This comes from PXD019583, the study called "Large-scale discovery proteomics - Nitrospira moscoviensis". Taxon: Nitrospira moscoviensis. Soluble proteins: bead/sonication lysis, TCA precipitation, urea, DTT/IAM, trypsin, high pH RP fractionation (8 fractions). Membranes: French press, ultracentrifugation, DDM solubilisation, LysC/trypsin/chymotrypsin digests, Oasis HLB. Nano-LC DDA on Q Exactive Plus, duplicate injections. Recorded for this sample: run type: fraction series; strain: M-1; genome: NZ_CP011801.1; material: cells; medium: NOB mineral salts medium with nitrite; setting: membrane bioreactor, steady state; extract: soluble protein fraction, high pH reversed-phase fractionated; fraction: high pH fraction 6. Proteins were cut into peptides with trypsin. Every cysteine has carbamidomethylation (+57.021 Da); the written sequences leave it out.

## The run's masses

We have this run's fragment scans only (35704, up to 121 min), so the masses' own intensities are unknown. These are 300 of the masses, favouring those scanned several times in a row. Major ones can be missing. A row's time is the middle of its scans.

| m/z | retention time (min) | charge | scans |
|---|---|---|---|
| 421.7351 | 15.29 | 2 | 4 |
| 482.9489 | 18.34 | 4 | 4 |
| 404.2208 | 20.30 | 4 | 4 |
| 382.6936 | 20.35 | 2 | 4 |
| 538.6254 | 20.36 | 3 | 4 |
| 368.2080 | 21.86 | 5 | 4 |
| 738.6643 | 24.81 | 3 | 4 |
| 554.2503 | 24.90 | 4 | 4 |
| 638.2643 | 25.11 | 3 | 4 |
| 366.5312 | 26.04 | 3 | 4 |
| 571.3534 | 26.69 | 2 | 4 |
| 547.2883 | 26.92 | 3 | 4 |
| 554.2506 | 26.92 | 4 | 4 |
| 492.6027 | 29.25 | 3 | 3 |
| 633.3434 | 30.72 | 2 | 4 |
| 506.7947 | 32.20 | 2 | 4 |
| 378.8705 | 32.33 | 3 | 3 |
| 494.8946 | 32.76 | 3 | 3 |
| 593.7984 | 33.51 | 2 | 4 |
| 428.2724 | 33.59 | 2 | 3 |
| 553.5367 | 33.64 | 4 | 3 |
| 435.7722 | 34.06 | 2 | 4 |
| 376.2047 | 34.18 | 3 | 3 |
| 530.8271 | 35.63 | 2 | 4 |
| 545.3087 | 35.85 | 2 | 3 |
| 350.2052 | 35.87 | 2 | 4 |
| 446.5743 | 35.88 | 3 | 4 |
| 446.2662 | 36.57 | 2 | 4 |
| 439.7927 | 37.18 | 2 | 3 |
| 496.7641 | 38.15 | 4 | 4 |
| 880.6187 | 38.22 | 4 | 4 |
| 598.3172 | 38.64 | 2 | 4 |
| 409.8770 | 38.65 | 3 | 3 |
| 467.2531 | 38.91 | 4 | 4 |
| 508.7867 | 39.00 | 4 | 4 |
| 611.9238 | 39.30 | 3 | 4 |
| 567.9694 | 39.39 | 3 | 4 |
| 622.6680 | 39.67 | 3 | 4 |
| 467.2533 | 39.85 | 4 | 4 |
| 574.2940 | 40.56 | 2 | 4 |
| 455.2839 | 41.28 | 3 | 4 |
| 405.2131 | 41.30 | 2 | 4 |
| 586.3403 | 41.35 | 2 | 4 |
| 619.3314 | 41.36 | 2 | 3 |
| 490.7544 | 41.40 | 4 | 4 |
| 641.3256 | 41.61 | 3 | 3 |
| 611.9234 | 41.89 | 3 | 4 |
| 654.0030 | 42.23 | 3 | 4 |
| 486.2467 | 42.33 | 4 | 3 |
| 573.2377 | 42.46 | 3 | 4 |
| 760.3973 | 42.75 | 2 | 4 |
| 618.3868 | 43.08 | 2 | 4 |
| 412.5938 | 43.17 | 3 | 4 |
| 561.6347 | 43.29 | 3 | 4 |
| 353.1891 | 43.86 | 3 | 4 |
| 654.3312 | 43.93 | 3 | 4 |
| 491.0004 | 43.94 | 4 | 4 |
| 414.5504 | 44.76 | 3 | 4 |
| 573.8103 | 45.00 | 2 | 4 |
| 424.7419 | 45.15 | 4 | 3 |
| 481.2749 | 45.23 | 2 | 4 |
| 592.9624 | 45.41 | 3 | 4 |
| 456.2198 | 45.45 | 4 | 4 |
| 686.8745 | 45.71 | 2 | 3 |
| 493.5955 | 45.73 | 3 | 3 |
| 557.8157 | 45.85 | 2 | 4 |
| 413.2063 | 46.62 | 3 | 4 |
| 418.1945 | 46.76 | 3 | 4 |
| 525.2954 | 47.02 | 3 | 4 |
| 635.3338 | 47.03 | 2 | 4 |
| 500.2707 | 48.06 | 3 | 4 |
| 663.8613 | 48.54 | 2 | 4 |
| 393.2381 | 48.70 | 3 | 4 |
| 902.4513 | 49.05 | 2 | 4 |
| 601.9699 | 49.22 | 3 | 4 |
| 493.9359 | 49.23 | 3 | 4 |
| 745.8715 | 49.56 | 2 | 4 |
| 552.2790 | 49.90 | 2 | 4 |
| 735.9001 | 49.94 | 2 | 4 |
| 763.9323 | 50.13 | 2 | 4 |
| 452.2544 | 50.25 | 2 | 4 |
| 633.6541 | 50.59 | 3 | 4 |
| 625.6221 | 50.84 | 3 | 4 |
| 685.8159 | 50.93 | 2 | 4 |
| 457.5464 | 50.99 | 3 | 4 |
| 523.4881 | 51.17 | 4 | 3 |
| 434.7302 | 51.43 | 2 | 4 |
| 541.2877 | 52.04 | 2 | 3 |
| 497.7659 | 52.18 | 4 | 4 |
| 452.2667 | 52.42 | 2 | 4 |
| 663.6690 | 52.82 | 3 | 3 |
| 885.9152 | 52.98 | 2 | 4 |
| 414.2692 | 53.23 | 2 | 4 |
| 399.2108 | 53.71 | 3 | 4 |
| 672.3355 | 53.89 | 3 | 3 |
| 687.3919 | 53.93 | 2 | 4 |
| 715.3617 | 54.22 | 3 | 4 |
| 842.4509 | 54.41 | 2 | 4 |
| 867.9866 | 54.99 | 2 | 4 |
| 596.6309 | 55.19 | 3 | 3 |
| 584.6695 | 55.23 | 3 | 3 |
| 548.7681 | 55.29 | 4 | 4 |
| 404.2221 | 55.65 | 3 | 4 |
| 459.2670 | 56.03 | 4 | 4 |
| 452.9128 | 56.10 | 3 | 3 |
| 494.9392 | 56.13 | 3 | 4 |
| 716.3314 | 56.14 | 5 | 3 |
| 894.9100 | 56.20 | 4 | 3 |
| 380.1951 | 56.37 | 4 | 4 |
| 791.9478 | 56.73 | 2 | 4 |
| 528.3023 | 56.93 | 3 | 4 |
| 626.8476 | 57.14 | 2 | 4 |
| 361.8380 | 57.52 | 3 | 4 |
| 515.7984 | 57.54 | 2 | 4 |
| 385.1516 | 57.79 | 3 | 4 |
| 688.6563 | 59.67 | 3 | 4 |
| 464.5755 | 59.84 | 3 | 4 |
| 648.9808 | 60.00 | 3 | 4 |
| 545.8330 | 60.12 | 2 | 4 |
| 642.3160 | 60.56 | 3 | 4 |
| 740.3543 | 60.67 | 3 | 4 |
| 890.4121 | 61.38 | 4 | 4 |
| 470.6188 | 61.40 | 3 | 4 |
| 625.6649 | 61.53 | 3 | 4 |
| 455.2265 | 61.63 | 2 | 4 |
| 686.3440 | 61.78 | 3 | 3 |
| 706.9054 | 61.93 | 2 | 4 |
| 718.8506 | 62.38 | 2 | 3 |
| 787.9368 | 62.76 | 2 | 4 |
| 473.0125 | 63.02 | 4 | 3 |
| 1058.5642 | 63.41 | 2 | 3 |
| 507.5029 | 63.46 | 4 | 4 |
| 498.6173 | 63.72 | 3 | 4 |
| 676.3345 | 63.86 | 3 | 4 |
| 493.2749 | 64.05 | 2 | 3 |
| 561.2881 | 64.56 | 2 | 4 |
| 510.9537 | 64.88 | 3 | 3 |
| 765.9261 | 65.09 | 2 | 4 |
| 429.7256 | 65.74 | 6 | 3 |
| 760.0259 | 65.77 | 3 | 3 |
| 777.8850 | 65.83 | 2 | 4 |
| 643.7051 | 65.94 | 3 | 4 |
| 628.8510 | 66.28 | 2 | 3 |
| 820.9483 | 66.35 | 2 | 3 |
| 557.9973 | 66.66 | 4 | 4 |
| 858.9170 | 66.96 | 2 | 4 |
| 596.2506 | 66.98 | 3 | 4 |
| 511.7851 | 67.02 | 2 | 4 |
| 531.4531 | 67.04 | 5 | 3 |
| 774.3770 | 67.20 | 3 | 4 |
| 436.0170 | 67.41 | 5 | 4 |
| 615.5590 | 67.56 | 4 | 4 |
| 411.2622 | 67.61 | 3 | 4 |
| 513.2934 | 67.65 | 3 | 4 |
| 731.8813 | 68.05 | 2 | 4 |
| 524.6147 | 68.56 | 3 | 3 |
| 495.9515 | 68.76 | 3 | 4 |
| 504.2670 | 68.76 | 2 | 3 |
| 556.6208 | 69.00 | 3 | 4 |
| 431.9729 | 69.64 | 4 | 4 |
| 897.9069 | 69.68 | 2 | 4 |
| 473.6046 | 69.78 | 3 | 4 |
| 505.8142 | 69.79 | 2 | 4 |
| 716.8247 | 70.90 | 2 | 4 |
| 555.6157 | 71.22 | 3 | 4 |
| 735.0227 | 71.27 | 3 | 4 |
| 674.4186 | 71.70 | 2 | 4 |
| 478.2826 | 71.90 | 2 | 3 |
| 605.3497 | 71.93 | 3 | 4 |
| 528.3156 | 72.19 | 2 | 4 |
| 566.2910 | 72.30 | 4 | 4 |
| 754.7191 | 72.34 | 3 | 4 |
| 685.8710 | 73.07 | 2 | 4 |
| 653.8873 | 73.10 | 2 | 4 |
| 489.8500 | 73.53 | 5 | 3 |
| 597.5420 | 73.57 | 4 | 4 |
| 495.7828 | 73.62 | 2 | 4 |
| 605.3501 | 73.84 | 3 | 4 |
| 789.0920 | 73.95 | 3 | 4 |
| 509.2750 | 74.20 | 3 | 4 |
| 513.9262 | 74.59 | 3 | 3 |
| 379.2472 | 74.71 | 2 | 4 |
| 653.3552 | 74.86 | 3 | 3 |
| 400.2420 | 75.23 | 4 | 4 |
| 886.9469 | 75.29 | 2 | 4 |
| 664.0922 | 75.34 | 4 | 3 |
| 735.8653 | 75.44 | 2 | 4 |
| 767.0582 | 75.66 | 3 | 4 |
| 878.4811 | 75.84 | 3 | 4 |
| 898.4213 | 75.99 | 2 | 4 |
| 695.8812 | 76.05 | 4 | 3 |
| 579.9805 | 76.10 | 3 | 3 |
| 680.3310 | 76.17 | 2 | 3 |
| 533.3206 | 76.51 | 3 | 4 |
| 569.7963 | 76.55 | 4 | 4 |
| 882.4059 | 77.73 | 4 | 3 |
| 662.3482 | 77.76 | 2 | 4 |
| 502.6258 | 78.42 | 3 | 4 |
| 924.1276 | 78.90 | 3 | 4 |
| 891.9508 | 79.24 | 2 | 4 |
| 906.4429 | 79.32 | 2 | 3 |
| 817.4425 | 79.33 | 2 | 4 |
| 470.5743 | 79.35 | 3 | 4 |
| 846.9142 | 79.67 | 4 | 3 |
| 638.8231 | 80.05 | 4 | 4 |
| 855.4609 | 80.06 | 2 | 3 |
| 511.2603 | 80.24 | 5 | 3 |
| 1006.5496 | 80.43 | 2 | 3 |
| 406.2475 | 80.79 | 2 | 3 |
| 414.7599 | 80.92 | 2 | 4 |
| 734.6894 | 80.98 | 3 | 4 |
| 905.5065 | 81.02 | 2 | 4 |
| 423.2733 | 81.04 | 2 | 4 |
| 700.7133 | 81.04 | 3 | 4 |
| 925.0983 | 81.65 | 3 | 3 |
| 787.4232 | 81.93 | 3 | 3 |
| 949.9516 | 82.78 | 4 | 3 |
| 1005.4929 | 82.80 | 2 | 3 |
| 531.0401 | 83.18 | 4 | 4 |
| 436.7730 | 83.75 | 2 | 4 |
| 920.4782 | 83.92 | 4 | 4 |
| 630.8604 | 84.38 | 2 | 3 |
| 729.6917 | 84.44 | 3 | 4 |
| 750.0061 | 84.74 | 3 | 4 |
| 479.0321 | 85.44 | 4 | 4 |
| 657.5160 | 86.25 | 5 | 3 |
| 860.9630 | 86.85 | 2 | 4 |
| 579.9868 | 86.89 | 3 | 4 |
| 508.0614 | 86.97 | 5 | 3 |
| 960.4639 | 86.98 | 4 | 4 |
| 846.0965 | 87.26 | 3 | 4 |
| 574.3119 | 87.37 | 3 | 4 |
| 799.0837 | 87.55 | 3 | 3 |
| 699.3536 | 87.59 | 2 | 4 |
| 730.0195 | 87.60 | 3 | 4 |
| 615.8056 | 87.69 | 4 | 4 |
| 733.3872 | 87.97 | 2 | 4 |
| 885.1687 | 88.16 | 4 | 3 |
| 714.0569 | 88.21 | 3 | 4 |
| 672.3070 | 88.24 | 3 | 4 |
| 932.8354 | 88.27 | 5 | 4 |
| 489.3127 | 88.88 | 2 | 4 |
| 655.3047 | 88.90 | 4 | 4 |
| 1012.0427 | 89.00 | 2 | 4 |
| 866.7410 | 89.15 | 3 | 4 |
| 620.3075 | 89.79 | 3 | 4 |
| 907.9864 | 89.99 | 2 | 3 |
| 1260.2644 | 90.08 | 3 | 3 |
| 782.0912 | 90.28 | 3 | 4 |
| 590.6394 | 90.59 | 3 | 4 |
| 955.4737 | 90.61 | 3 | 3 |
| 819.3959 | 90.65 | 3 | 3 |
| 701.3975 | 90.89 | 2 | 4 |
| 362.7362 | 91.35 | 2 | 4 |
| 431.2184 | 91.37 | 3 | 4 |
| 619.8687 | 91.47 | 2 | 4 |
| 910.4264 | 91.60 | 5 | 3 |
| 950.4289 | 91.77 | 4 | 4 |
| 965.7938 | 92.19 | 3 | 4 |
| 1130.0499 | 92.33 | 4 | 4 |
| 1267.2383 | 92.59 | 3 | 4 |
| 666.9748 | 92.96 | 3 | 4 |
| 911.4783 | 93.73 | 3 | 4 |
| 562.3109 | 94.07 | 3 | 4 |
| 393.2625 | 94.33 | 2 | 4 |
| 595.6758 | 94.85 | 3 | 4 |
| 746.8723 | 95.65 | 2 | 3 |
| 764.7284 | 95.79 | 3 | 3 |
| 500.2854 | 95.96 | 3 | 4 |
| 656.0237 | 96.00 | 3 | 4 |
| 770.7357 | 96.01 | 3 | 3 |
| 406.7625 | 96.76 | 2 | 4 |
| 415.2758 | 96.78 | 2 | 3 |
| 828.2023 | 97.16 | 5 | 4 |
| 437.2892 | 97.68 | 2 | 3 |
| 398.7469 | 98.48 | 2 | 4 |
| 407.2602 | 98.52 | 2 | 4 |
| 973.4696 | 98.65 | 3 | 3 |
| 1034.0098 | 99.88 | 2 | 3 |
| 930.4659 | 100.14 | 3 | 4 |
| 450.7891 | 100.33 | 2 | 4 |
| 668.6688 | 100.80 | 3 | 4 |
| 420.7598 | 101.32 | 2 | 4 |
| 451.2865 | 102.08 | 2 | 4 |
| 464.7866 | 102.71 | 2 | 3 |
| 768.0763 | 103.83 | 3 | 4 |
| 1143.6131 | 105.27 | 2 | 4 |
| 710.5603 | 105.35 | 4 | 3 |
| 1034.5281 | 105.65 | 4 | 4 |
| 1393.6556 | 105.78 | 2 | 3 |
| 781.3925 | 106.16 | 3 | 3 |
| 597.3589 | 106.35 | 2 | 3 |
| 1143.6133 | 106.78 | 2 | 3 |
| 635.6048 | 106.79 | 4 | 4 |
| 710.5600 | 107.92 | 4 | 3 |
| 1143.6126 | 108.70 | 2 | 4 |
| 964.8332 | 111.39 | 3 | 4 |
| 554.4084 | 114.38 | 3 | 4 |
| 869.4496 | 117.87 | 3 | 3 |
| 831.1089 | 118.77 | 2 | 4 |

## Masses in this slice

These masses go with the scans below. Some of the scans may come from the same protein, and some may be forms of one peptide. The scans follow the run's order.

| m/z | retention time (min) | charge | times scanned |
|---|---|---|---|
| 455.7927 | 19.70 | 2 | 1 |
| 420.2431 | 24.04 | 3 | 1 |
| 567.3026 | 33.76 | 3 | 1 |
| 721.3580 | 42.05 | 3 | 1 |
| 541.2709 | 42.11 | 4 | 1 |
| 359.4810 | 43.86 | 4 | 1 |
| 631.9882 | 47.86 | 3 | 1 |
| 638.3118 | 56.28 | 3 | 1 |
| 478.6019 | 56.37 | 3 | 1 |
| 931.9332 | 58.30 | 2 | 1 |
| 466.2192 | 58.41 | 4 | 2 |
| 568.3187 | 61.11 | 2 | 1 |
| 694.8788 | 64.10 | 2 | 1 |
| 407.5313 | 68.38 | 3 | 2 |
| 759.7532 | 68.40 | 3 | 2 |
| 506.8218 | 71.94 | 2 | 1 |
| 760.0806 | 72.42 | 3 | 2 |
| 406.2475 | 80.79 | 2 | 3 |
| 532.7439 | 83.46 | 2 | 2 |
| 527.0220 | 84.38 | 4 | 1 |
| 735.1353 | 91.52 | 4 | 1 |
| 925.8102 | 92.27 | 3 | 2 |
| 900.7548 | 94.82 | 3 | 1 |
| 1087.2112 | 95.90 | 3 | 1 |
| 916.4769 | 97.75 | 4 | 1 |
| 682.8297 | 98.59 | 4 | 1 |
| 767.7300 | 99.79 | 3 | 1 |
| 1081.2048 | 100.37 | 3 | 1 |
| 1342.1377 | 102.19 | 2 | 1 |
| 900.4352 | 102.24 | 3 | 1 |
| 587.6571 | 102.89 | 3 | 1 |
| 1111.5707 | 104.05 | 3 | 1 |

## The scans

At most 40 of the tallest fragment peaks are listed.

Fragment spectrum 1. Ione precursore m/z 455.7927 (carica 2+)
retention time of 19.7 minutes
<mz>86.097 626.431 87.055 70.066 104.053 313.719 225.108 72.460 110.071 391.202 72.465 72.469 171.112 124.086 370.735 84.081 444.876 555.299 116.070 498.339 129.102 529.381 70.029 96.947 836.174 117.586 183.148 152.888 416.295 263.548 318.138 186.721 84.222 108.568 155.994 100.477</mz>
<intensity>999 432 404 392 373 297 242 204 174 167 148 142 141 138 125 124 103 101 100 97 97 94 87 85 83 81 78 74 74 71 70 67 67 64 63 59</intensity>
Best hit: LGNPILRK
Posterior probability: 0.99
Matched peaks: y3 = 416.30, y4 = 529.38, y5 = 626.43, y5^2 = 313.72, b2 = 171.11, y1-H2O = 129.10, immonium P = 70.07, immonium K-NH3 = 84.08, immonium L/I = 86.10, immonium N = 87.06

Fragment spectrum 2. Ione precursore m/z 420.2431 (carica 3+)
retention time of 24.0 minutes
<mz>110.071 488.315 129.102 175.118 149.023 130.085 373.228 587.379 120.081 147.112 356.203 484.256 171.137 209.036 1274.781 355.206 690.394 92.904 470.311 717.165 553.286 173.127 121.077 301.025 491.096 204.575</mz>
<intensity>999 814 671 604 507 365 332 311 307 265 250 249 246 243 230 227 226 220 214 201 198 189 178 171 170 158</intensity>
Best hit: RQAQSTVSLLR
Posterior probability: 0.99
Matched peaks: y1 = 175.12, y4 = 488.32, y5 = 587.38, b3 = 356.20, b4 = 484.26, y4-H2O = 470.31, b5-H2O = 553.29

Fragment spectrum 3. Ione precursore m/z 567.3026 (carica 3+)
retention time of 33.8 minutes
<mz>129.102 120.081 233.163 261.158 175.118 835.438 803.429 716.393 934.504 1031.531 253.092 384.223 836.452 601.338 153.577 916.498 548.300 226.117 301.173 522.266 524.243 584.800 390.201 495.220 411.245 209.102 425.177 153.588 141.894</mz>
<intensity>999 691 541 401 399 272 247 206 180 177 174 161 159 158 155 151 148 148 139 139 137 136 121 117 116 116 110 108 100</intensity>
Best hit: LFVTAHDISPAHHVR
Posterior probability: 0.99
Matched peaks: y1 = 175.12, y3 = 411.25, y4 = 548.30, y6 = 716.39, y7 = 803.43, y8 = 916.50, y9 = 1031.53, y10^2 = 584.80, b2 = 261.16, a2 = 233.16, AH internal = 209.10, HD internal = 253.09, TAHD internal = 425.18, immonium F = 120.08

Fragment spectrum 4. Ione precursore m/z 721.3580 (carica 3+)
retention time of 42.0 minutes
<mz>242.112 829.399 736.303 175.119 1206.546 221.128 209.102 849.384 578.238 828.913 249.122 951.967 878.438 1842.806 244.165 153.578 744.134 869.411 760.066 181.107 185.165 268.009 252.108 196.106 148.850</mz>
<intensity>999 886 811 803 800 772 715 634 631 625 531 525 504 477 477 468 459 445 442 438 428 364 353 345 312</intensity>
Best hit: GTTFVIVTHNDKLSAQCDR
Posterior probability: 0.90
Matched peaks: y1 = 175.12, y4 = 578.24, y6 = 736.30, y7 = 849.38, y10 = 1206.55, y14^2 = 828.91, y15^2 = 878.44, y16^2 = 951.97, b3-H2O = 242.11, TF-CO internal = 221.13, TF internal = 249.12, HN internal = 252.11

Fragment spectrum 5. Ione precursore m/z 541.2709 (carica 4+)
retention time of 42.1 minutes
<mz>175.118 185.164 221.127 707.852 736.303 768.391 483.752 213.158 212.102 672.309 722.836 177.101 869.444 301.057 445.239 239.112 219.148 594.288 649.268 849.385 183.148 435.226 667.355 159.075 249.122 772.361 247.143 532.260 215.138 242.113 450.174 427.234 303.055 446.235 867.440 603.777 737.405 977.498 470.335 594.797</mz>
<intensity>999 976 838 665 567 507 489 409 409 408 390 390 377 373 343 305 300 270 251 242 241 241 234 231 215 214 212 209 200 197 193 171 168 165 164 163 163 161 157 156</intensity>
Same neutral mass as scan 4, in a different charge state and at about the same time. Shared peaks include that scan's y1, y6 and y7.
Best hit: GTTFVIVTHNDKLSAQCDR
Posterior probability: 0.99
Matched peaks: y1 = 175.12, y3 = 450.17, y5 = 649.27, y6 = 736.30, y7 = 849.39, y10^2 = 603.78, y11^2 = 672.31, y12^2 = 722.84, y13^2 = 772.36, b2 = 159.08, y15-H2O^2 = 869.44, b3-H2O = 242.11

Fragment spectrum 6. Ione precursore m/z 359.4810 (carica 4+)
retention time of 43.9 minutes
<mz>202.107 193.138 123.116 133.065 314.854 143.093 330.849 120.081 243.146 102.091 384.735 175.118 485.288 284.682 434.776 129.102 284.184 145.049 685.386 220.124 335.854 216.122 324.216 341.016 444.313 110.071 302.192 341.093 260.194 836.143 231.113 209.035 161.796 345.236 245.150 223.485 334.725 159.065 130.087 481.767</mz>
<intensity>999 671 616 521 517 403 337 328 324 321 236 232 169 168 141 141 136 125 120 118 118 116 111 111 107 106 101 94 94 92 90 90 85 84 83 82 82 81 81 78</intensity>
Best hit: unidentified

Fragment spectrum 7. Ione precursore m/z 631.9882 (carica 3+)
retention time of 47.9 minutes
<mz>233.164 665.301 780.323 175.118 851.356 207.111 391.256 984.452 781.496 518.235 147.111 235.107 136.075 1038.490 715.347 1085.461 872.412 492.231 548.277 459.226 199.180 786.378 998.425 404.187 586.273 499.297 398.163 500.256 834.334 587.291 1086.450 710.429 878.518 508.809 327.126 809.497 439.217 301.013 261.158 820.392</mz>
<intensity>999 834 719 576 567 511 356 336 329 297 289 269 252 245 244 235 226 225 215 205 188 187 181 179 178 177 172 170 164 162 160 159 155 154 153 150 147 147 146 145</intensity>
Best hit: TGKRPLGVSFADFNNDR
Posterior probability: 0.99
Matched peaks: y1 = 175.12, y3 = 404.19, y4 = 518.24, y5 = 665.30, y6 = 780.32, y7 = 851.36, y8 = 998.43, y9 = 1085.46, b7 = 710.43, b8 = 809.50, y7-NH3 = 834.33, b9-H2O = 878.52, a8 = 781.50

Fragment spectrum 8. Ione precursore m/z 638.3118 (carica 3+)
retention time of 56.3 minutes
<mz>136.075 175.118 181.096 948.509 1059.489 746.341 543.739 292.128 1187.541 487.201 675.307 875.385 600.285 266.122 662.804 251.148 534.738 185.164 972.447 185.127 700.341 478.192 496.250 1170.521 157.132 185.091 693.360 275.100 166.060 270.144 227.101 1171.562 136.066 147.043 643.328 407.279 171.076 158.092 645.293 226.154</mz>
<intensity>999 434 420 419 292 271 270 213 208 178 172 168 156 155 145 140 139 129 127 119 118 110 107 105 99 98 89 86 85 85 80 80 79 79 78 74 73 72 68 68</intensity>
Best hit: YQALIHQSGGGTGFSFSR
Posterior probability: 0.99
Matched peaks: y1 = 175.12, y4 = 496.25, y6 = 700.34, y10 = 972.45, y11 = 1059.49, y12 = 1187.54, y13^2 = 662.80, b2 = 292.13, y1-NH3 = 158.09, y12-NH3 = 1170.52, b2-NH3 = 275.10, AL-CO internal = 157.13, AL internal = 185.13, IH internal = 251.15, HQ internal = 266.12, immonium Y = 136.08

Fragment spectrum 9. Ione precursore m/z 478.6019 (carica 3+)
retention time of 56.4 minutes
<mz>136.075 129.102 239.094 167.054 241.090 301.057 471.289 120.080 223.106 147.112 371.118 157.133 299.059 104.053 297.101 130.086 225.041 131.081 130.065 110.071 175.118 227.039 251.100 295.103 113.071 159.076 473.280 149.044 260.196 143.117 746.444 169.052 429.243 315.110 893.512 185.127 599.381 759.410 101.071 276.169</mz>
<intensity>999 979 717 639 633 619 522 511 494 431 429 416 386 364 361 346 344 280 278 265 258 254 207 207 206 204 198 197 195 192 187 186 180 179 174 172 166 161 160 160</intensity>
Best hit: LAQSFKEVAEALK
Posterior probability: 0.90
Matched peaks: y1 = 147.11, y2 = 260.20, y7 = 759.41, b2 = 185.13, y1-H2O = 129.10, y1-NH3 = 130.09, a2 = 157.13, immonium Q = 101.07, immonium F = 120.08

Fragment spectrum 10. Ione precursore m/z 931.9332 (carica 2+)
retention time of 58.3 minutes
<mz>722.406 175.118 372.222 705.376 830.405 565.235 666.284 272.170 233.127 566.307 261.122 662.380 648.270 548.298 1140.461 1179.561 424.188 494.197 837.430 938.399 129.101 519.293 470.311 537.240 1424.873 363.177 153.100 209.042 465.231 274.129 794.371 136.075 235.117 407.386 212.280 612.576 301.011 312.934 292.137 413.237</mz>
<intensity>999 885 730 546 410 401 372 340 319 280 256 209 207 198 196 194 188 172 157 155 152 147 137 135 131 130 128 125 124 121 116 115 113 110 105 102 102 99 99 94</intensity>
Best hit: SDGPHATPFDDPFFRR as its M+1 isotope
Posterior probability: 0.90
Matched peaks: y1 = 175.12, y5 = 722.41, y6 = 837.43, y14^2 = 830.41, b5 = 494.20, b6 = 565.24, b7 = 666.28, b11 = 1140.46, y5-NH3 = 705.38, y9-NH3 = 1179.56, b7-H2O = 648.27, a6 = 537.24, PH internal = 235.12, GPH internal = 292.14, GPHA internal = 363.18, PFFR internal = 548.30

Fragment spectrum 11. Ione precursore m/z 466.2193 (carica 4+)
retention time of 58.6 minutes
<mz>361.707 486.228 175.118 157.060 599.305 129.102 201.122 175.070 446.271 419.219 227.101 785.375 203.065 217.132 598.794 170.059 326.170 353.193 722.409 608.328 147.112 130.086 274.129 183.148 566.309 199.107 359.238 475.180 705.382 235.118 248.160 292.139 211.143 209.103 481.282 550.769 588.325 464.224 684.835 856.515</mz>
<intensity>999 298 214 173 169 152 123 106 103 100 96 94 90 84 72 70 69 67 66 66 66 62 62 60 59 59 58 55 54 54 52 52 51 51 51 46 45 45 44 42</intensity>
Best hit: SDGPHATPFDDPFFRR
Posterior probability: 0.90
Matched peaks: y1 = 175.12, y5 = 722.41, y5^2 = 361.71, y6^2 = 419.22, y9^2 = 598.79, y11^2 = 684.84, b2 = 203.07, y4-NH3 = 608.33, y5-NH3 = 705.38, y5-NH3^2 = 353.19, a2 = 175.07, TP internal = 199.11, HA internal = 209.10, PH internal = 235.12, GPH internal = 292.14, PFDD internal = 475.18

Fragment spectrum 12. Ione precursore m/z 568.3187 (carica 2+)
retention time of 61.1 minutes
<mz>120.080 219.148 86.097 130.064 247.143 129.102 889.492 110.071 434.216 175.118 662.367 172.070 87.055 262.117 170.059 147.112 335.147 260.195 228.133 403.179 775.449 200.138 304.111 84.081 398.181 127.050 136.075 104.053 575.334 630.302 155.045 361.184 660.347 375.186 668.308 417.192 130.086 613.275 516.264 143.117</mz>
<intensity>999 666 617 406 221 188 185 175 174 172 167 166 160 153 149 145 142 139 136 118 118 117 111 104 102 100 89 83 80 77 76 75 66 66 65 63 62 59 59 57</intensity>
Best hit: VFNLSTDVIK
Posterior probability: 0.99
Matched peaks: y1 = 147.11, y2 = 260.20, y5 = 575.33, y6 = 662.37, y7 = 775.45, y8 = 889.49, b2 = 247.14, b3 = 361.18, y1-H2O = 129.10, y1-NH3 = 130.09, a2 = 219.15, NL-CO internal = 200.14, NL internal = 228.13, FN internal = 262.12, STD internal = 304.11, STDV internal = 403.18, LSTD internal = 417.19, immonium K-NH3 = 84.08, immonium L/I = 86.10, immonium N = 87.06, immonium F = 120.08

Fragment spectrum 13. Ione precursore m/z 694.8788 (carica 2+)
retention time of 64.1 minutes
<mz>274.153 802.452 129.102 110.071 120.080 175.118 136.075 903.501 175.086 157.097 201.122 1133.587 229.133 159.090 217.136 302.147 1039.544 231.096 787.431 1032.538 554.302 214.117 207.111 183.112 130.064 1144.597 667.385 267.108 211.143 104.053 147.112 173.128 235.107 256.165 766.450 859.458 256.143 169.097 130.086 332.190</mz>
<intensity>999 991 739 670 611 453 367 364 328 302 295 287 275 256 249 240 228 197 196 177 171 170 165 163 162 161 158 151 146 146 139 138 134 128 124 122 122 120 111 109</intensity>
Best hit: GVVTETPAALFQR
Posterior probability: 0.99
Matched peaks: y1 = 175.12, y7 = 802.45, y8 = 903.50, y9 = 1032.54, y10 = 1133.59, b2 = 157.10, b3 = 256.17, a2 = 129.10, immonium F = 120.08

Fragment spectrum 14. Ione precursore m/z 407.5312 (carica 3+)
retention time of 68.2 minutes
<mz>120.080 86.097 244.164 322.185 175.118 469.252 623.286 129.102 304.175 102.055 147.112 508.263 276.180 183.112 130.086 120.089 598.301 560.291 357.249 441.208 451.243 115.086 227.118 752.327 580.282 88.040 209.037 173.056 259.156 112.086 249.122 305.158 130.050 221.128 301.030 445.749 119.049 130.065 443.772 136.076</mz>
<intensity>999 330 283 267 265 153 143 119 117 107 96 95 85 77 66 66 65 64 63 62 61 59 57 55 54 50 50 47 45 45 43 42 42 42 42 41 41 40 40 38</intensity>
Best hit: RFFGDEFFR
Posterior probability: 0.99
Matched peaks: y1 = 175.12, y2 = 322.19, y3 = 469.25, y4 = 598.30, b2 = 304.18, b3 = 451.24, b4 = 508.26, b5 = 623.29, b6 = 752.33, y2-NH3 = 305.16, y4-H2O = 580.28, a2 = 276.18, GD internal = 173.06, immonium D = 88.04, immonium E = 102.06, immonium R-NH3 = 112.09, immonium F = 120.08

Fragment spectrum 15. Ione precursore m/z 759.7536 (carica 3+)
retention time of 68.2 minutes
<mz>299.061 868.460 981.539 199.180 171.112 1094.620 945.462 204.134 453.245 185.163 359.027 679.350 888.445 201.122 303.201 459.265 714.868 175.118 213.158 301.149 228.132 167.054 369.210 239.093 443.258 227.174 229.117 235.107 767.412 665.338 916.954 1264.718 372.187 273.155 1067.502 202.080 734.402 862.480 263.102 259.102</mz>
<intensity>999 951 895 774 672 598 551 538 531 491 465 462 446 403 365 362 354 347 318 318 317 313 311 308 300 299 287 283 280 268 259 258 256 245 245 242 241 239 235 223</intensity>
Best hit: GLGSGVIVESNGLIITNNHVVGK
Posterior probability: 0.90
Matched peaks: y2 = 204.13, y3 = 303.20, y7 = 767.41, y8 = 868.46, y9 = 981.54, y10 = 1094.62, y12 = 1264.72, b2 = 171.11, b3 = 228.13, b5 = 372.19, b6-H2O = 453.25, GSG internal = 202.08, SNG internal = 259.10, GSGV internal = 301.15

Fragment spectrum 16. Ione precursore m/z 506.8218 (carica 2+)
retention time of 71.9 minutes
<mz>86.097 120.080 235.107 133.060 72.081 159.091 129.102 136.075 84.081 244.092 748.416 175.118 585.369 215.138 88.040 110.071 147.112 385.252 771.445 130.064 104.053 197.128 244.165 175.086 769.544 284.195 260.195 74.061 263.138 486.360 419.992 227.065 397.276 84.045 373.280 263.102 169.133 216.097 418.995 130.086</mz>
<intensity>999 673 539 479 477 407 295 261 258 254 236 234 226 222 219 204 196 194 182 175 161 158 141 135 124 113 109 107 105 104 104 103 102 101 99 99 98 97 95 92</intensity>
Best hit: DQAVLLLLK
Posterior probability: 0.99
Matched peaks: y1 = 147.11, y2 = 260.20, y3 = 373.28, y4 = 486.36, y7 = 769.54, b2 = 244.09, y1-H2O = 129.10, y1-NH3 = 130.09, b2-NH3 = 227.07, a1 = 88.04, a2 = 216.10, AVL internal = 284.20, AVLL internal = 397.28, immonium V = 72.08, immonium Q-NH3 = 84.05, immonium K-NH3 = 84.08, immonium L/I = 86.10

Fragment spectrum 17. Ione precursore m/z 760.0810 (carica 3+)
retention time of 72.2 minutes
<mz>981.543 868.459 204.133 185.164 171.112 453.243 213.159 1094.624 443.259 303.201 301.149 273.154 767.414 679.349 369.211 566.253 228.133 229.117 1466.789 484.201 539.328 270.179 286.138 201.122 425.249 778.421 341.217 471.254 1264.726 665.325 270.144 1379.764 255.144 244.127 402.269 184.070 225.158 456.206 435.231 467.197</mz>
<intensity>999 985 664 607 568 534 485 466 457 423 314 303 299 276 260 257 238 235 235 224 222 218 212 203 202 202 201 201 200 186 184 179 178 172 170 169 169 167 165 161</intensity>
Against scan 15, the neutral mass is about 0.98 Da heavier. Shared peaks include scan 15's b3, y2, y3, y7, y8, y9, y10 and y12.
Best hit: GLGSGVIVESN(+0.98)GLIITNNHVVGK
Posterior probability: 0.98
Matched peaks: y2 = 204.13, y3 = 303.20, y4 = 402.27, y5 = 539.33, y7 = 767.41, y8 = 868.46, y9 = 981.54, y10 = 1094.62, y12 = 1264.73, y13 = 1379.76, y14 = 1466.79, b2 = 171.11, b3 = 228.13, b6 = 471.25, b6-H2O = 453.24, a6 = 443.26, VI-CO internal = 185.16, VE-CO internal = 201.12, VI internal = 213.16, VE internal = 229.12, SGV internal = 244.13, GVI internal = 270.18, N(+0.98)GL internal = 286.14, GSGV internal = 301.15, TNNH internal = 467.20

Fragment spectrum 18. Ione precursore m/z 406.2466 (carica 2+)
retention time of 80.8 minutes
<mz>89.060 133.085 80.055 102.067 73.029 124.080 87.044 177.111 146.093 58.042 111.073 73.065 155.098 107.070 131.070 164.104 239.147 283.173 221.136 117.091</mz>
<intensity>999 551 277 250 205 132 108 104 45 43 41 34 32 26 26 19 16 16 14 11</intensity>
Best hit: no reliable match

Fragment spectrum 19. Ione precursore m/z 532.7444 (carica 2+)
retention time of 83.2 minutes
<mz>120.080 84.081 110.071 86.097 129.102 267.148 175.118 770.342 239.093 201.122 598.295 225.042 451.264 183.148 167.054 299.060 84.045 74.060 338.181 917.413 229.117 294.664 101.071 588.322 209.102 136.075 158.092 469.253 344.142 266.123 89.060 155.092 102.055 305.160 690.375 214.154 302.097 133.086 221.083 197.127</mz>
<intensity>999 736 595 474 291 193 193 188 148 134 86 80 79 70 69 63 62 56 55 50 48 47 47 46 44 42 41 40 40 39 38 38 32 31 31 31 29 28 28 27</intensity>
Relative to scan 14, the neutral mass is about 156.10 Da lighter. Shared peaks include that scan's y1, y3 and y4.
Best hit: FFGDEFFR
Posterior probability: 0.99
Matched peaks: y1 = 175.12, y3 = 469.25, y4 = 598.30, y6 = 770.34, y7 = 917.41, y1-NH3 = 158.09, y2-NH3 = 305.16, a2 = 267.15, GDE internal = 302.10, immonium E-H2O = 84.05, immonium E = 102.06, immonium F = 120.08

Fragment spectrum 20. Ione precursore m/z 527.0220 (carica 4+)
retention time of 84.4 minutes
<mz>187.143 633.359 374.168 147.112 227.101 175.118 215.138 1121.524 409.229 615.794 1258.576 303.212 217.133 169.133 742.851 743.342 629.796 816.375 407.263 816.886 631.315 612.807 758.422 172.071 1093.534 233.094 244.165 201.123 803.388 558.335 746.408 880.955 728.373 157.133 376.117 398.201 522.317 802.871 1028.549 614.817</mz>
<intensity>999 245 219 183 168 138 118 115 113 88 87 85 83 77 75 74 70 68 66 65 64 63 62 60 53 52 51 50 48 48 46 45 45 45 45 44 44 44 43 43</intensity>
Best hit: TIMEDIRLESFHPEFLK
Posterior probability: 0.90
Matched peaks: y1 = 147.11, y3 = 407.26, y5 = 633.36, y12^2 = 758.42, b2 = 215.14, y10-H2O^2 = 614.82, a2 = 187.14, PE internal = 227.10, PEF internal = 374.17, MED internal = 376.12

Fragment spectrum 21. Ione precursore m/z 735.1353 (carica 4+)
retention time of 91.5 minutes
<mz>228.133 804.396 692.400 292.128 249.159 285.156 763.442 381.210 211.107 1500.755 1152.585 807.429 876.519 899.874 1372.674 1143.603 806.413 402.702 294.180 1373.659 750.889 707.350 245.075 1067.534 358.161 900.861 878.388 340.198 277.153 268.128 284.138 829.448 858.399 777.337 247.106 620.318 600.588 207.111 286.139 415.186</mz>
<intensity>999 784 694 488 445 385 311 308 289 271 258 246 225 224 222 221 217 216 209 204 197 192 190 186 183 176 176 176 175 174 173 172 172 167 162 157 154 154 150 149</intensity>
Best hit: no reliable match

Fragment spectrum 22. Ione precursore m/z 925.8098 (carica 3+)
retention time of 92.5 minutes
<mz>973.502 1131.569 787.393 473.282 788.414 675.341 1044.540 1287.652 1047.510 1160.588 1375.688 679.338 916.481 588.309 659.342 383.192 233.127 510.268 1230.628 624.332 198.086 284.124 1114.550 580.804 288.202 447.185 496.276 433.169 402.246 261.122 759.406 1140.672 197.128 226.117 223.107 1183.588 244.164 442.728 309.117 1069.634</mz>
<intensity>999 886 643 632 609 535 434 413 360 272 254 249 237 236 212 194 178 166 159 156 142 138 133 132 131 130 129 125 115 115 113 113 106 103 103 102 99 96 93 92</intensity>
Best hit: YPGEVIQPYIGTGIGVSAGQLSDANIR
Posterior probability: 0.99
Matched peaks: y2 = 288.20, y3 = 402.25, y4 = 473.28, y5 = 588.31, y6 = 675.34, y7 = 788.41, y8 = 916.48, y9 = 973.50, y10 = 1044.54, y11 = 1131.57, y12 = 1230.63, y13 = 1287.65, b2 = 261.12, b4 = 447.19, b6 = 659.34, b7 = 787.39, b9 = 1047.51, b10 = 1160.59, b13 = 1375.69, y11-NH3 = 1114.55, a2 = 233.13, a7 = 759.41, QP internal = 226.12, PGE internal = 284.12, PGEV internal = 383.19, PGEVI internal = 496.28, PGEVIQ internal = 624.33

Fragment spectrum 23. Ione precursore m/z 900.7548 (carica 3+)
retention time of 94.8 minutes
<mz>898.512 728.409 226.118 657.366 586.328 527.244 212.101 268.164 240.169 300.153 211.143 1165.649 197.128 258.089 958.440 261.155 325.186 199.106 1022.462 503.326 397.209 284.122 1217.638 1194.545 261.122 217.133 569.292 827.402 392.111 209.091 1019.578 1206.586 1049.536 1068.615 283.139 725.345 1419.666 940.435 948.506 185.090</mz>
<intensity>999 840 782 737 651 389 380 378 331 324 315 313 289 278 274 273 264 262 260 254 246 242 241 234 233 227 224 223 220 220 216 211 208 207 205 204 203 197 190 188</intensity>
Best hit: LIDEM(+15.99)FETMYDEPGIGLAAPQVSR as its M+2 isotope
Posterior probability: 0.45
Other contenders: LIDEMFETM(+15.99)YDEPGIGLAAPQVSR as its M+2 isotope (prob. 0.45)
Matched peaks, taking the likeliest candidate: y5 = 586.33, y6 = 657.37, y7 = 728.41, y9 = 898.51, y11 = 1068.62, y12 = 1165.65, PGI internal = 268.16, EPG internal = 284.12, PQV internal = 325.19, DEM(+15.99) internal = 392.11, EPGI internal = 397.21

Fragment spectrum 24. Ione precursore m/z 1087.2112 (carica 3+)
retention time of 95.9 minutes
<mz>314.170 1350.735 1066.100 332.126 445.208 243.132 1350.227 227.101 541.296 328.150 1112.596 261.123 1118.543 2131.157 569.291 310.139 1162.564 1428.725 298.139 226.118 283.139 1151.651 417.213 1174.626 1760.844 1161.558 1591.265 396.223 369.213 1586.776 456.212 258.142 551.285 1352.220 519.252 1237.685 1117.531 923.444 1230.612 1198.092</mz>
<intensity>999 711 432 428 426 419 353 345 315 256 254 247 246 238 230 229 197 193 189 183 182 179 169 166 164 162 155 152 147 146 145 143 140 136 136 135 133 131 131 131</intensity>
Best hit: LGLLDPQM(+15.99)IQGVSEPSAFQIGHQYLTENR as its M+2 isotope
Posterior probability: 0.60
Matched peaks: y4 = 519.25, y7 = 923.44, y9 = 1117.53, y10 = 1230.61, y15 = 1760.84, b13-H2O = 1350.74, y9 M+1 = 1118.54

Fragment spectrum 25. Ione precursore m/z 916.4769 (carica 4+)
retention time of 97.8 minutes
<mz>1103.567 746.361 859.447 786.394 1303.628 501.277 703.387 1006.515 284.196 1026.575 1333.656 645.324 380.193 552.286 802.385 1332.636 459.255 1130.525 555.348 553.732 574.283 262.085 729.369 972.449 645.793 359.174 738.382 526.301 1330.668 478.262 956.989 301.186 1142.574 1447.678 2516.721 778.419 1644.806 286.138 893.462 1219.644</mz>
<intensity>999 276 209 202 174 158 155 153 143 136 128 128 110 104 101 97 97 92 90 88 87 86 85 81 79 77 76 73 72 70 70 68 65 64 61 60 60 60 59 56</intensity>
Best hit: no confident match
A peptide near this m/z would explain some peaks: AKIELSSSQETEINLPFITADASGPK (3+), giving y3 = 301.19, y5 = 459.26, b5 = 555.35, y6 = 574.28, y7 = 645.32, y9 = 859.45, y10 = 1006.52, y11 = 1103.57

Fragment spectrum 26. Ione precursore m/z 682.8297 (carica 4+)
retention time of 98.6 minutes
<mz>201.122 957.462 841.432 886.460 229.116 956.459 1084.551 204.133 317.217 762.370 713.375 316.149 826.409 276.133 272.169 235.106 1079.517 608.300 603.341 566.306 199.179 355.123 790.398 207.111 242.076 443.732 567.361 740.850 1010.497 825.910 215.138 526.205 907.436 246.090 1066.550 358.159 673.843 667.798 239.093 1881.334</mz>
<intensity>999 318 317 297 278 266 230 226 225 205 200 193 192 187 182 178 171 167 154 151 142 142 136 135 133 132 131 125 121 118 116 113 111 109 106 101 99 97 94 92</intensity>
Best hit: TVDIEADGLYAVCIQHEMDHLIGK as its M+1 isotope
Posterior probability: 0.90
Matched peaks: y2 = 204.13, y3 = 317.22, y5 = 567.36, y9 = 1079.52, y12^2 = 740.85, y14^2 = 825.91, y15^2 = 907.44, b2 = 201.12, b3 = 316.15, DIE internal = 358.16, QHEM internal = 526.21, y14^2 M+1 = 826.41

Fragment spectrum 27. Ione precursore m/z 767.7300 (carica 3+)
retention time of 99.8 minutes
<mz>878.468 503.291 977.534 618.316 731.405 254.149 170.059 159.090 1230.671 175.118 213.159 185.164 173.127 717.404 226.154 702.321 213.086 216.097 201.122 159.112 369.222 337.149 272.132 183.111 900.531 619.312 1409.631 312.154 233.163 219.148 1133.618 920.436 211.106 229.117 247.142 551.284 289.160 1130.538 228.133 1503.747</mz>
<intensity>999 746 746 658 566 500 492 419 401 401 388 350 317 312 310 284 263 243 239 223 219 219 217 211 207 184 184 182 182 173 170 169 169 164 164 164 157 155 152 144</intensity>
Best hit: LVEAAWQSGEPGVVFLDTINR
Posterior probability: 0.99
Matched peaks: y1 = 175.12, y2 = 289.16, y4 = 503.29, y5 = 618.32, y6 = 731.41, y7 = 878.47, y8 = 977.53, y10 = 1133.62, y11 = 1230.67, b2 = 213.16, y2-NH3 = 272.13, a2 = 185.16, VE-CO internal = 201.12, VE-H2O internal = 211.11, QS internal = 216.10, VF-CO internal = 219.15, IN internal = 228.13, VE internal = 229.12, VF internal = 247.14, PGV internal = 254.15, immonium W = 159.09

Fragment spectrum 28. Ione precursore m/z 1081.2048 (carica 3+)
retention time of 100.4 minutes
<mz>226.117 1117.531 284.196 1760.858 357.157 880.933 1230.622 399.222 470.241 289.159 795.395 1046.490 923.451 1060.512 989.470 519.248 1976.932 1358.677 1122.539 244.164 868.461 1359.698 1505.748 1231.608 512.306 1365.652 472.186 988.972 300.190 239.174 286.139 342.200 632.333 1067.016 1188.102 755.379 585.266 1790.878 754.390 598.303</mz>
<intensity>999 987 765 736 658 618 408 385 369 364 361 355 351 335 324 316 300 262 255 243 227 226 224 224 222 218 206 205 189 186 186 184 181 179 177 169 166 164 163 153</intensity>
Best hit: LGLLDPQMIQGVSEPSAFQIGHQYLTENR
Posterior probability: 0.90
Matched peaks: y2 = 289.16, y4 = 519.25, y5 = 632.33, y6 = 795.40, y7 = 923.45, y8 = 1060.51, y9 = 1117.53, y10 = 1230.62, y11 = 1358.68, y12 = 1505.75, y15 = 1760.86, y15^2 = 880.93, y17 = 1976.93, y17^2 = 988.97, y19^2 = 1067.02, y24^2 = 1365.65, b3 = 284.20, b5 = 512.31, b8 = 868.46, y20-NH3^2 = 1122.54, PQ internal = 226.12, LLD internal = 342.20, PQM internal = 357.16, GLLD internal = 399.22, PQMI internal = 470.24, DPQM internal = 472.19, y17^2 M+1 = 989.47

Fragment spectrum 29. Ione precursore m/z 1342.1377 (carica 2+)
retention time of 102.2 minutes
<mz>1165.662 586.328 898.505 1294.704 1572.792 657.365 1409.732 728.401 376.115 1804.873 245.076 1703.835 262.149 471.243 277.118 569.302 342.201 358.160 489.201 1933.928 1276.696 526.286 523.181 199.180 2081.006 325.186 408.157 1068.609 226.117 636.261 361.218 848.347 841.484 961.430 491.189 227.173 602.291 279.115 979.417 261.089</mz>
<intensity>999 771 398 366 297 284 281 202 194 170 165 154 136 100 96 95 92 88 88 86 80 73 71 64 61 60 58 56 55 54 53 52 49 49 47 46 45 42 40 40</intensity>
Best hit: LIDEMFETMYDEPGIGLAAPQVSR as its M+1 isotope
Posterior probability: 0.99
Matched peaks: y2 = 262.15, y3 = 361.22, y5 = 586.33, y6 = 657.37, y7 = 728.40, y8 = 841.48, y9 = 898.51, y11 = 1068.61, y12 = 1165.66, y13 = 1294.70, y14 = 1409.73, y15 = 1572.79, y16 = 1703.84, y17 = 1804.87, y18 = 1933.93, y19 = 2081.01, b2 = 227.17, b3 = 342.20, b4 = 471.24, y5-NH3 = 569.30, y13-H2O = 1276.70, b8-H2O = 961.43, a2 = 199.18, PQ internal = 226.12, DE internal = 245.08, EM internal = 261.09, FE internal = 277.12, MF internal = 279.12, PQV internal = 325.19, IDE internal = 358.16, DEM internal = 376.12, EMF internal = 408.16, IDEM internal = 489.20, DEMF internal = 523.18

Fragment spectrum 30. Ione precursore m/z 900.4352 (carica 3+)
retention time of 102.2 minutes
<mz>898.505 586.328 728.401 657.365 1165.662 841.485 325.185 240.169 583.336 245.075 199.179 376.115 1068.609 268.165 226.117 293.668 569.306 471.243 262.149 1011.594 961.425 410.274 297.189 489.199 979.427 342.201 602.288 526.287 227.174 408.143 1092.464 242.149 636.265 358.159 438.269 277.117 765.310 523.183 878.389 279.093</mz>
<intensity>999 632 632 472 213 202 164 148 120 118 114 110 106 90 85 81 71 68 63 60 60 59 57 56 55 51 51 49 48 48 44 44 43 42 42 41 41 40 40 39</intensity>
Best hit: LIDEMFETM(+15.99)YDEPGIGLAAPQVSR as its M+1 isotope
Posterior probability: 0.90
Matched peaks: y2 = 262.15, y5 = 586.33, y5^2 = 293.67, y6 = 657.37, y7 = 728.40, y8 = 841.49, y9 = 898.51, y10 = 1011.59, y11 = 1068.61, y12 = 1165.66, y12^2 = 583.34, b2 = 227.17, b3 = 342.20, b4 = 471.24, b5 = 602.29, b7 = 878.39, y5-NH3 = 569.31, b8-H2O = 961.43, a2 = 199.18, PQ internal = 226.12, GLA internal = 242.15, DE internal = 245.08, PGI internal = 268.17, FE internal = 277.12, PQV internal = 325.19, IDE internal = 358.16, DEM internal = 376.12, PGIGL internal = 438.27, IDEM internal = 489.20, DEMF internal = 523.18

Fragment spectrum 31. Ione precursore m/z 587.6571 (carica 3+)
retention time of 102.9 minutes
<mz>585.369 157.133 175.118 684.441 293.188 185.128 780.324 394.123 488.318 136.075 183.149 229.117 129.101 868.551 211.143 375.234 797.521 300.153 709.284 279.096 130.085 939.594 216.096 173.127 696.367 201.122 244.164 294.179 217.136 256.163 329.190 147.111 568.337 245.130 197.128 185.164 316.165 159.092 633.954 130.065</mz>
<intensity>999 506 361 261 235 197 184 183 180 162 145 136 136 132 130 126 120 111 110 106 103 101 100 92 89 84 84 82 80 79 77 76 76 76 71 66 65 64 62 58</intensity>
Best hit: AIDYDMLAAIVPLTVR
Posterior probability: 0.99
Matched peaks: y1 = 175.12, y3 = 375.23, y4 = 488.32, y5 = 585.37, y5^2 = 293.19, y6 = 684.44, y7 = 797.52, y8 = 868.55, y9 = 939.59, b2 = 185.13, b3 = 300.15, b6 = 709.28, y5-NH3 = 568.34, a2 = 157.13, TV-CO internal = 173.13, PL-CO internal = 183.15, VP internal = 197.13, TV internal = 201.12, PL internal = 211.14, ML-CO internal = 217.14, ID internal = 229.12, ML internal = 245.13, LAA internal = 256.16, DY internal = 279.10, MLA internal = 316.17, DYD internal = 394.12, immonium Y = 136.08

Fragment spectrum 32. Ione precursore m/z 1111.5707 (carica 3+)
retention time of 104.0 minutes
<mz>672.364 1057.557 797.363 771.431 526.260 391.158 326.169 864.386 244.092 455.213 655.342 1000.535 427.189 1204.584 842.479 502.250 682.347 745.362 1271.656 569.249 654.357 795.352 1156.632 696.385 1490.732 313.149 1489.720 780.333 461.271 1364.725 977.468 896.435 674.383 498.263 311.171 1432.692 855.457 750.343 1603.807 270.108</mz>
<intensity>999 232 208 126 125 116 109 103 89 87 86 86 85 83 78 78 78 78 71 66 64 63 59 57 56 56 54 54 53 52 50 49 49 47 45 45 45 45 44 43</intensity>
Best hit: NEFYGALSILGTIPIDENLDVGGTAVPNTNVK as its M+1 isotope
Posterior probability: 0.90
Matched peaks: y4 = 461.27, y6 = 672.36, y7 = 771.43, y8 = 842.48, y10 = 1000.54, y11 = 1057.56, y12 = 1156.63, y13 = 1271.66, b2 = 244.09, b3 = 391.16, b7 = 795.35, y6-H2O = 654.36, y6-NH3 = 655.34, b8-H2O = 864.39, b9-H2O = 977.47, VPN internal = 311.17, PNT internal = 313.15, PID internal = 326.17, PNTN internal = 427.19, PIDE internal = 455.21, PNTNV internal = 526.26

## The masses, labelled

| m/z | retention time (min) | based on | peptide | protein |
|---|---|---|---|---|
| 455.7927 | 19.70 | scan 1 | LGNPILRK | def |
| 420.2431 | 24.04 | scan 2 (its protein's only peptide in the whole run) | RQAQSTVSLLR | bioD (rests on one peptide) |
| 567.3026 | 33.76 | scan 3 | LFVTAHDISPAHHVR | nrdZ |
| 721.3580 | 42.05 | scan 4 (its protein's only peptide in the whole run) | GTTFVIVTHNDKLSAQCDR | lolD (rests on one peptide) |
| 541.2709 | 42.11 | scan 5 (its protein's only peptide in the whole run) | GTTFVIVTHNDKLSAQCDR | lolD (rests on one peptide) |
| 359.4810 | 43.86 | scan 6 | not assigned | - |
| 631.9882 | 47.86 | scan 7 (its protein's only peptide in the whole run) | TGKRPLGVSFADFNNDR | VCBS repeat-containing protein (A0A0K2G745) (rests on one peptide) |
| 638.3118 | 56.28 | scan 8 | YQALIHQSGGGTGFSFSR | nrdZ |
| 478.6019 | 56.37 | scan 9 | LAQSFKEVAEALK | SWIM-type domain-containing protein (A0A0K2G7W1) |
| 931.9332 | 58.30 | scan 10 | SDGPHATPFDDPFFRR as its M+1 isotope | Putative periplasmic serine endoprotease DegP-like (A0A0K2GG75) |
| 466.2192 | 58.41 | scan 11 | SDGPHATPFDDPFFRR | Putative periplasmic serine endoprotease DegP-like (A0A0K2GG75) |
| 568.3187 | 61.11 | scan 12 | VFNLSTDVIK | nrdZ |
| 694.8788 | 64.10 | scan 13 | GVVTETPAALFQR | nrdZ |
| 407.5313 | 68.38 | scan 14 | RFFGDEFFR | Putative periplasmic serine endoprotease DegP-like (A0A0K2GG75) |
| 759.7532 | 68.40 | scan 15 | GLGSGVIVESNGLIITNNHVVGK | Putative periplasmic serine endoprotease DegP-like (A0A0K2GG75) |
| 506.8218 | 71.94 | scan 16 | DQAVLLLLK | Putative periplasmic serine endoprotease DegP-like (A0A0K2GG75) |
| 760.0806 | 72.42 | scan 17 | GLGSGVIVESN(+0.98)GLIITNNHVVGK | Putative periplasmic serine endoprotease DegP-like (A0A0K2GG75) |
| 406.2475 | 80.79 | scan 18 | not assigned | - |
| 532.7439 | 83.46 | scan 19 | FFGDEFFR | Putative periplasmic serine endoprotease DegP-like (A0A0K2GG75) |
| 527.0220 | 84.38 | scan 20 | TIMEDIRLESFHPEFLK | nrdZ |
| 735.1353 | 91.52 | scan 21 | not assigned | - |
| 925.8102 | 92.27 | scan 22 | YPGEVIQPYIGTGIGVSAGQLSDANIR | Outer membrane protein beta-barrel domain-containing protein (A0A0K2GJ06) |
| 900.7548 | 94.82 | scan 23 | LIDEM(+15.99)FETMYDEPGIGLAAPQVSR as its M+2 isotope (site uncertain) | def |
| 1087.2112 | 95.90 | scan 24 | LGLLDPQM(+15.99)IQGVSEPSAFQIGHQYLTENR as its M+2 isotope (uncertain) | SWIM-type domain-containing protein (A0A0K2G7W1), if the peptide is right |
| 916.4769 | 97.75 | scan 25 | not assigned | - |
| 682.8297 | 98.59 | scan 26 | TVDIEADGLYAVCIQHEMDHLIGK as its M+1 isotope | def |
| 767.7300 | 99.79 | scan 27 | LVEAAWQSGEPGVVFLDTINR | nrdZ |
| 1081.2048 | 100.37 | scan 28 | LGLLDPQMIQGVSEPSAFQIGHQYLTENR | SWIM-type domain-containing protein (A0A0K2G7W1) |
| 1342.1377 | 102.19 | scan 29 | LIDEMFETMYDEPGIGLAAPQVSR as its M+1 isotope | def |
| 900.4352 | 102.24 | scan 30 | LIDEMFETM(+15.99)YDEPGIGLAAPQVSR as its M+1 isotope | def |
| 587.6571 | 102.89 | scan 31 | AIDYDMLAAIVPLTVR | nrdZ |
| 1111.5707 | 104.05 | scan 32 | NEFYGALSILGTIPIDENLDVGGTAVPNTNVK as its M+1 isotope | Outer membrane protein beta-barrel domain-containing protein (A0A0K2GJ06) |

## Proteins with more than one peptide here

- Scans 1, 23, 26, 29 and 30: 3 peptides of Peptide deformylase (def, A0A0K2GCZ5). These scans cover residues 9-16, 34-57 and 123-146 of its 179 residues.
- Scans 3, 8, 12, 13, 20, 27 and 31: 7 peptides of Vitamin B12-dependent ribonucleotide reductase (nrdZ, A0A0K2GB93). These scans cover residues 28-40, 112-129, 153-162, 241-261, 305-320, 448-464 and 499-513 of its 577 residues.
- Scans 9 and 28: 2 peptides of SWIM-type domain-containing protein (NITMOv2_0263, A0A0K2G7W1). These scans cover residues 12-40 and 281-293 of its 302 residues. Scan 24 may belong here too.
- Scans 10, 11, 14, 15, 16, 17 and 19: 5 peptides of Putative periplasmic serine endoprotease DegP-like (NITMOv2_3472, A0A0K2GG75). These scans cover residues 96-119, 132-154 and 493-501 of its 513 residues.
- Scans 22 and 32: 2 peptides of Outer membrane protein beta-barrel domain-containing protein (NITMOv2_4554, A0A0K2GJ06). These scans cover residues 46-77 and 132-158 of its 233 residues.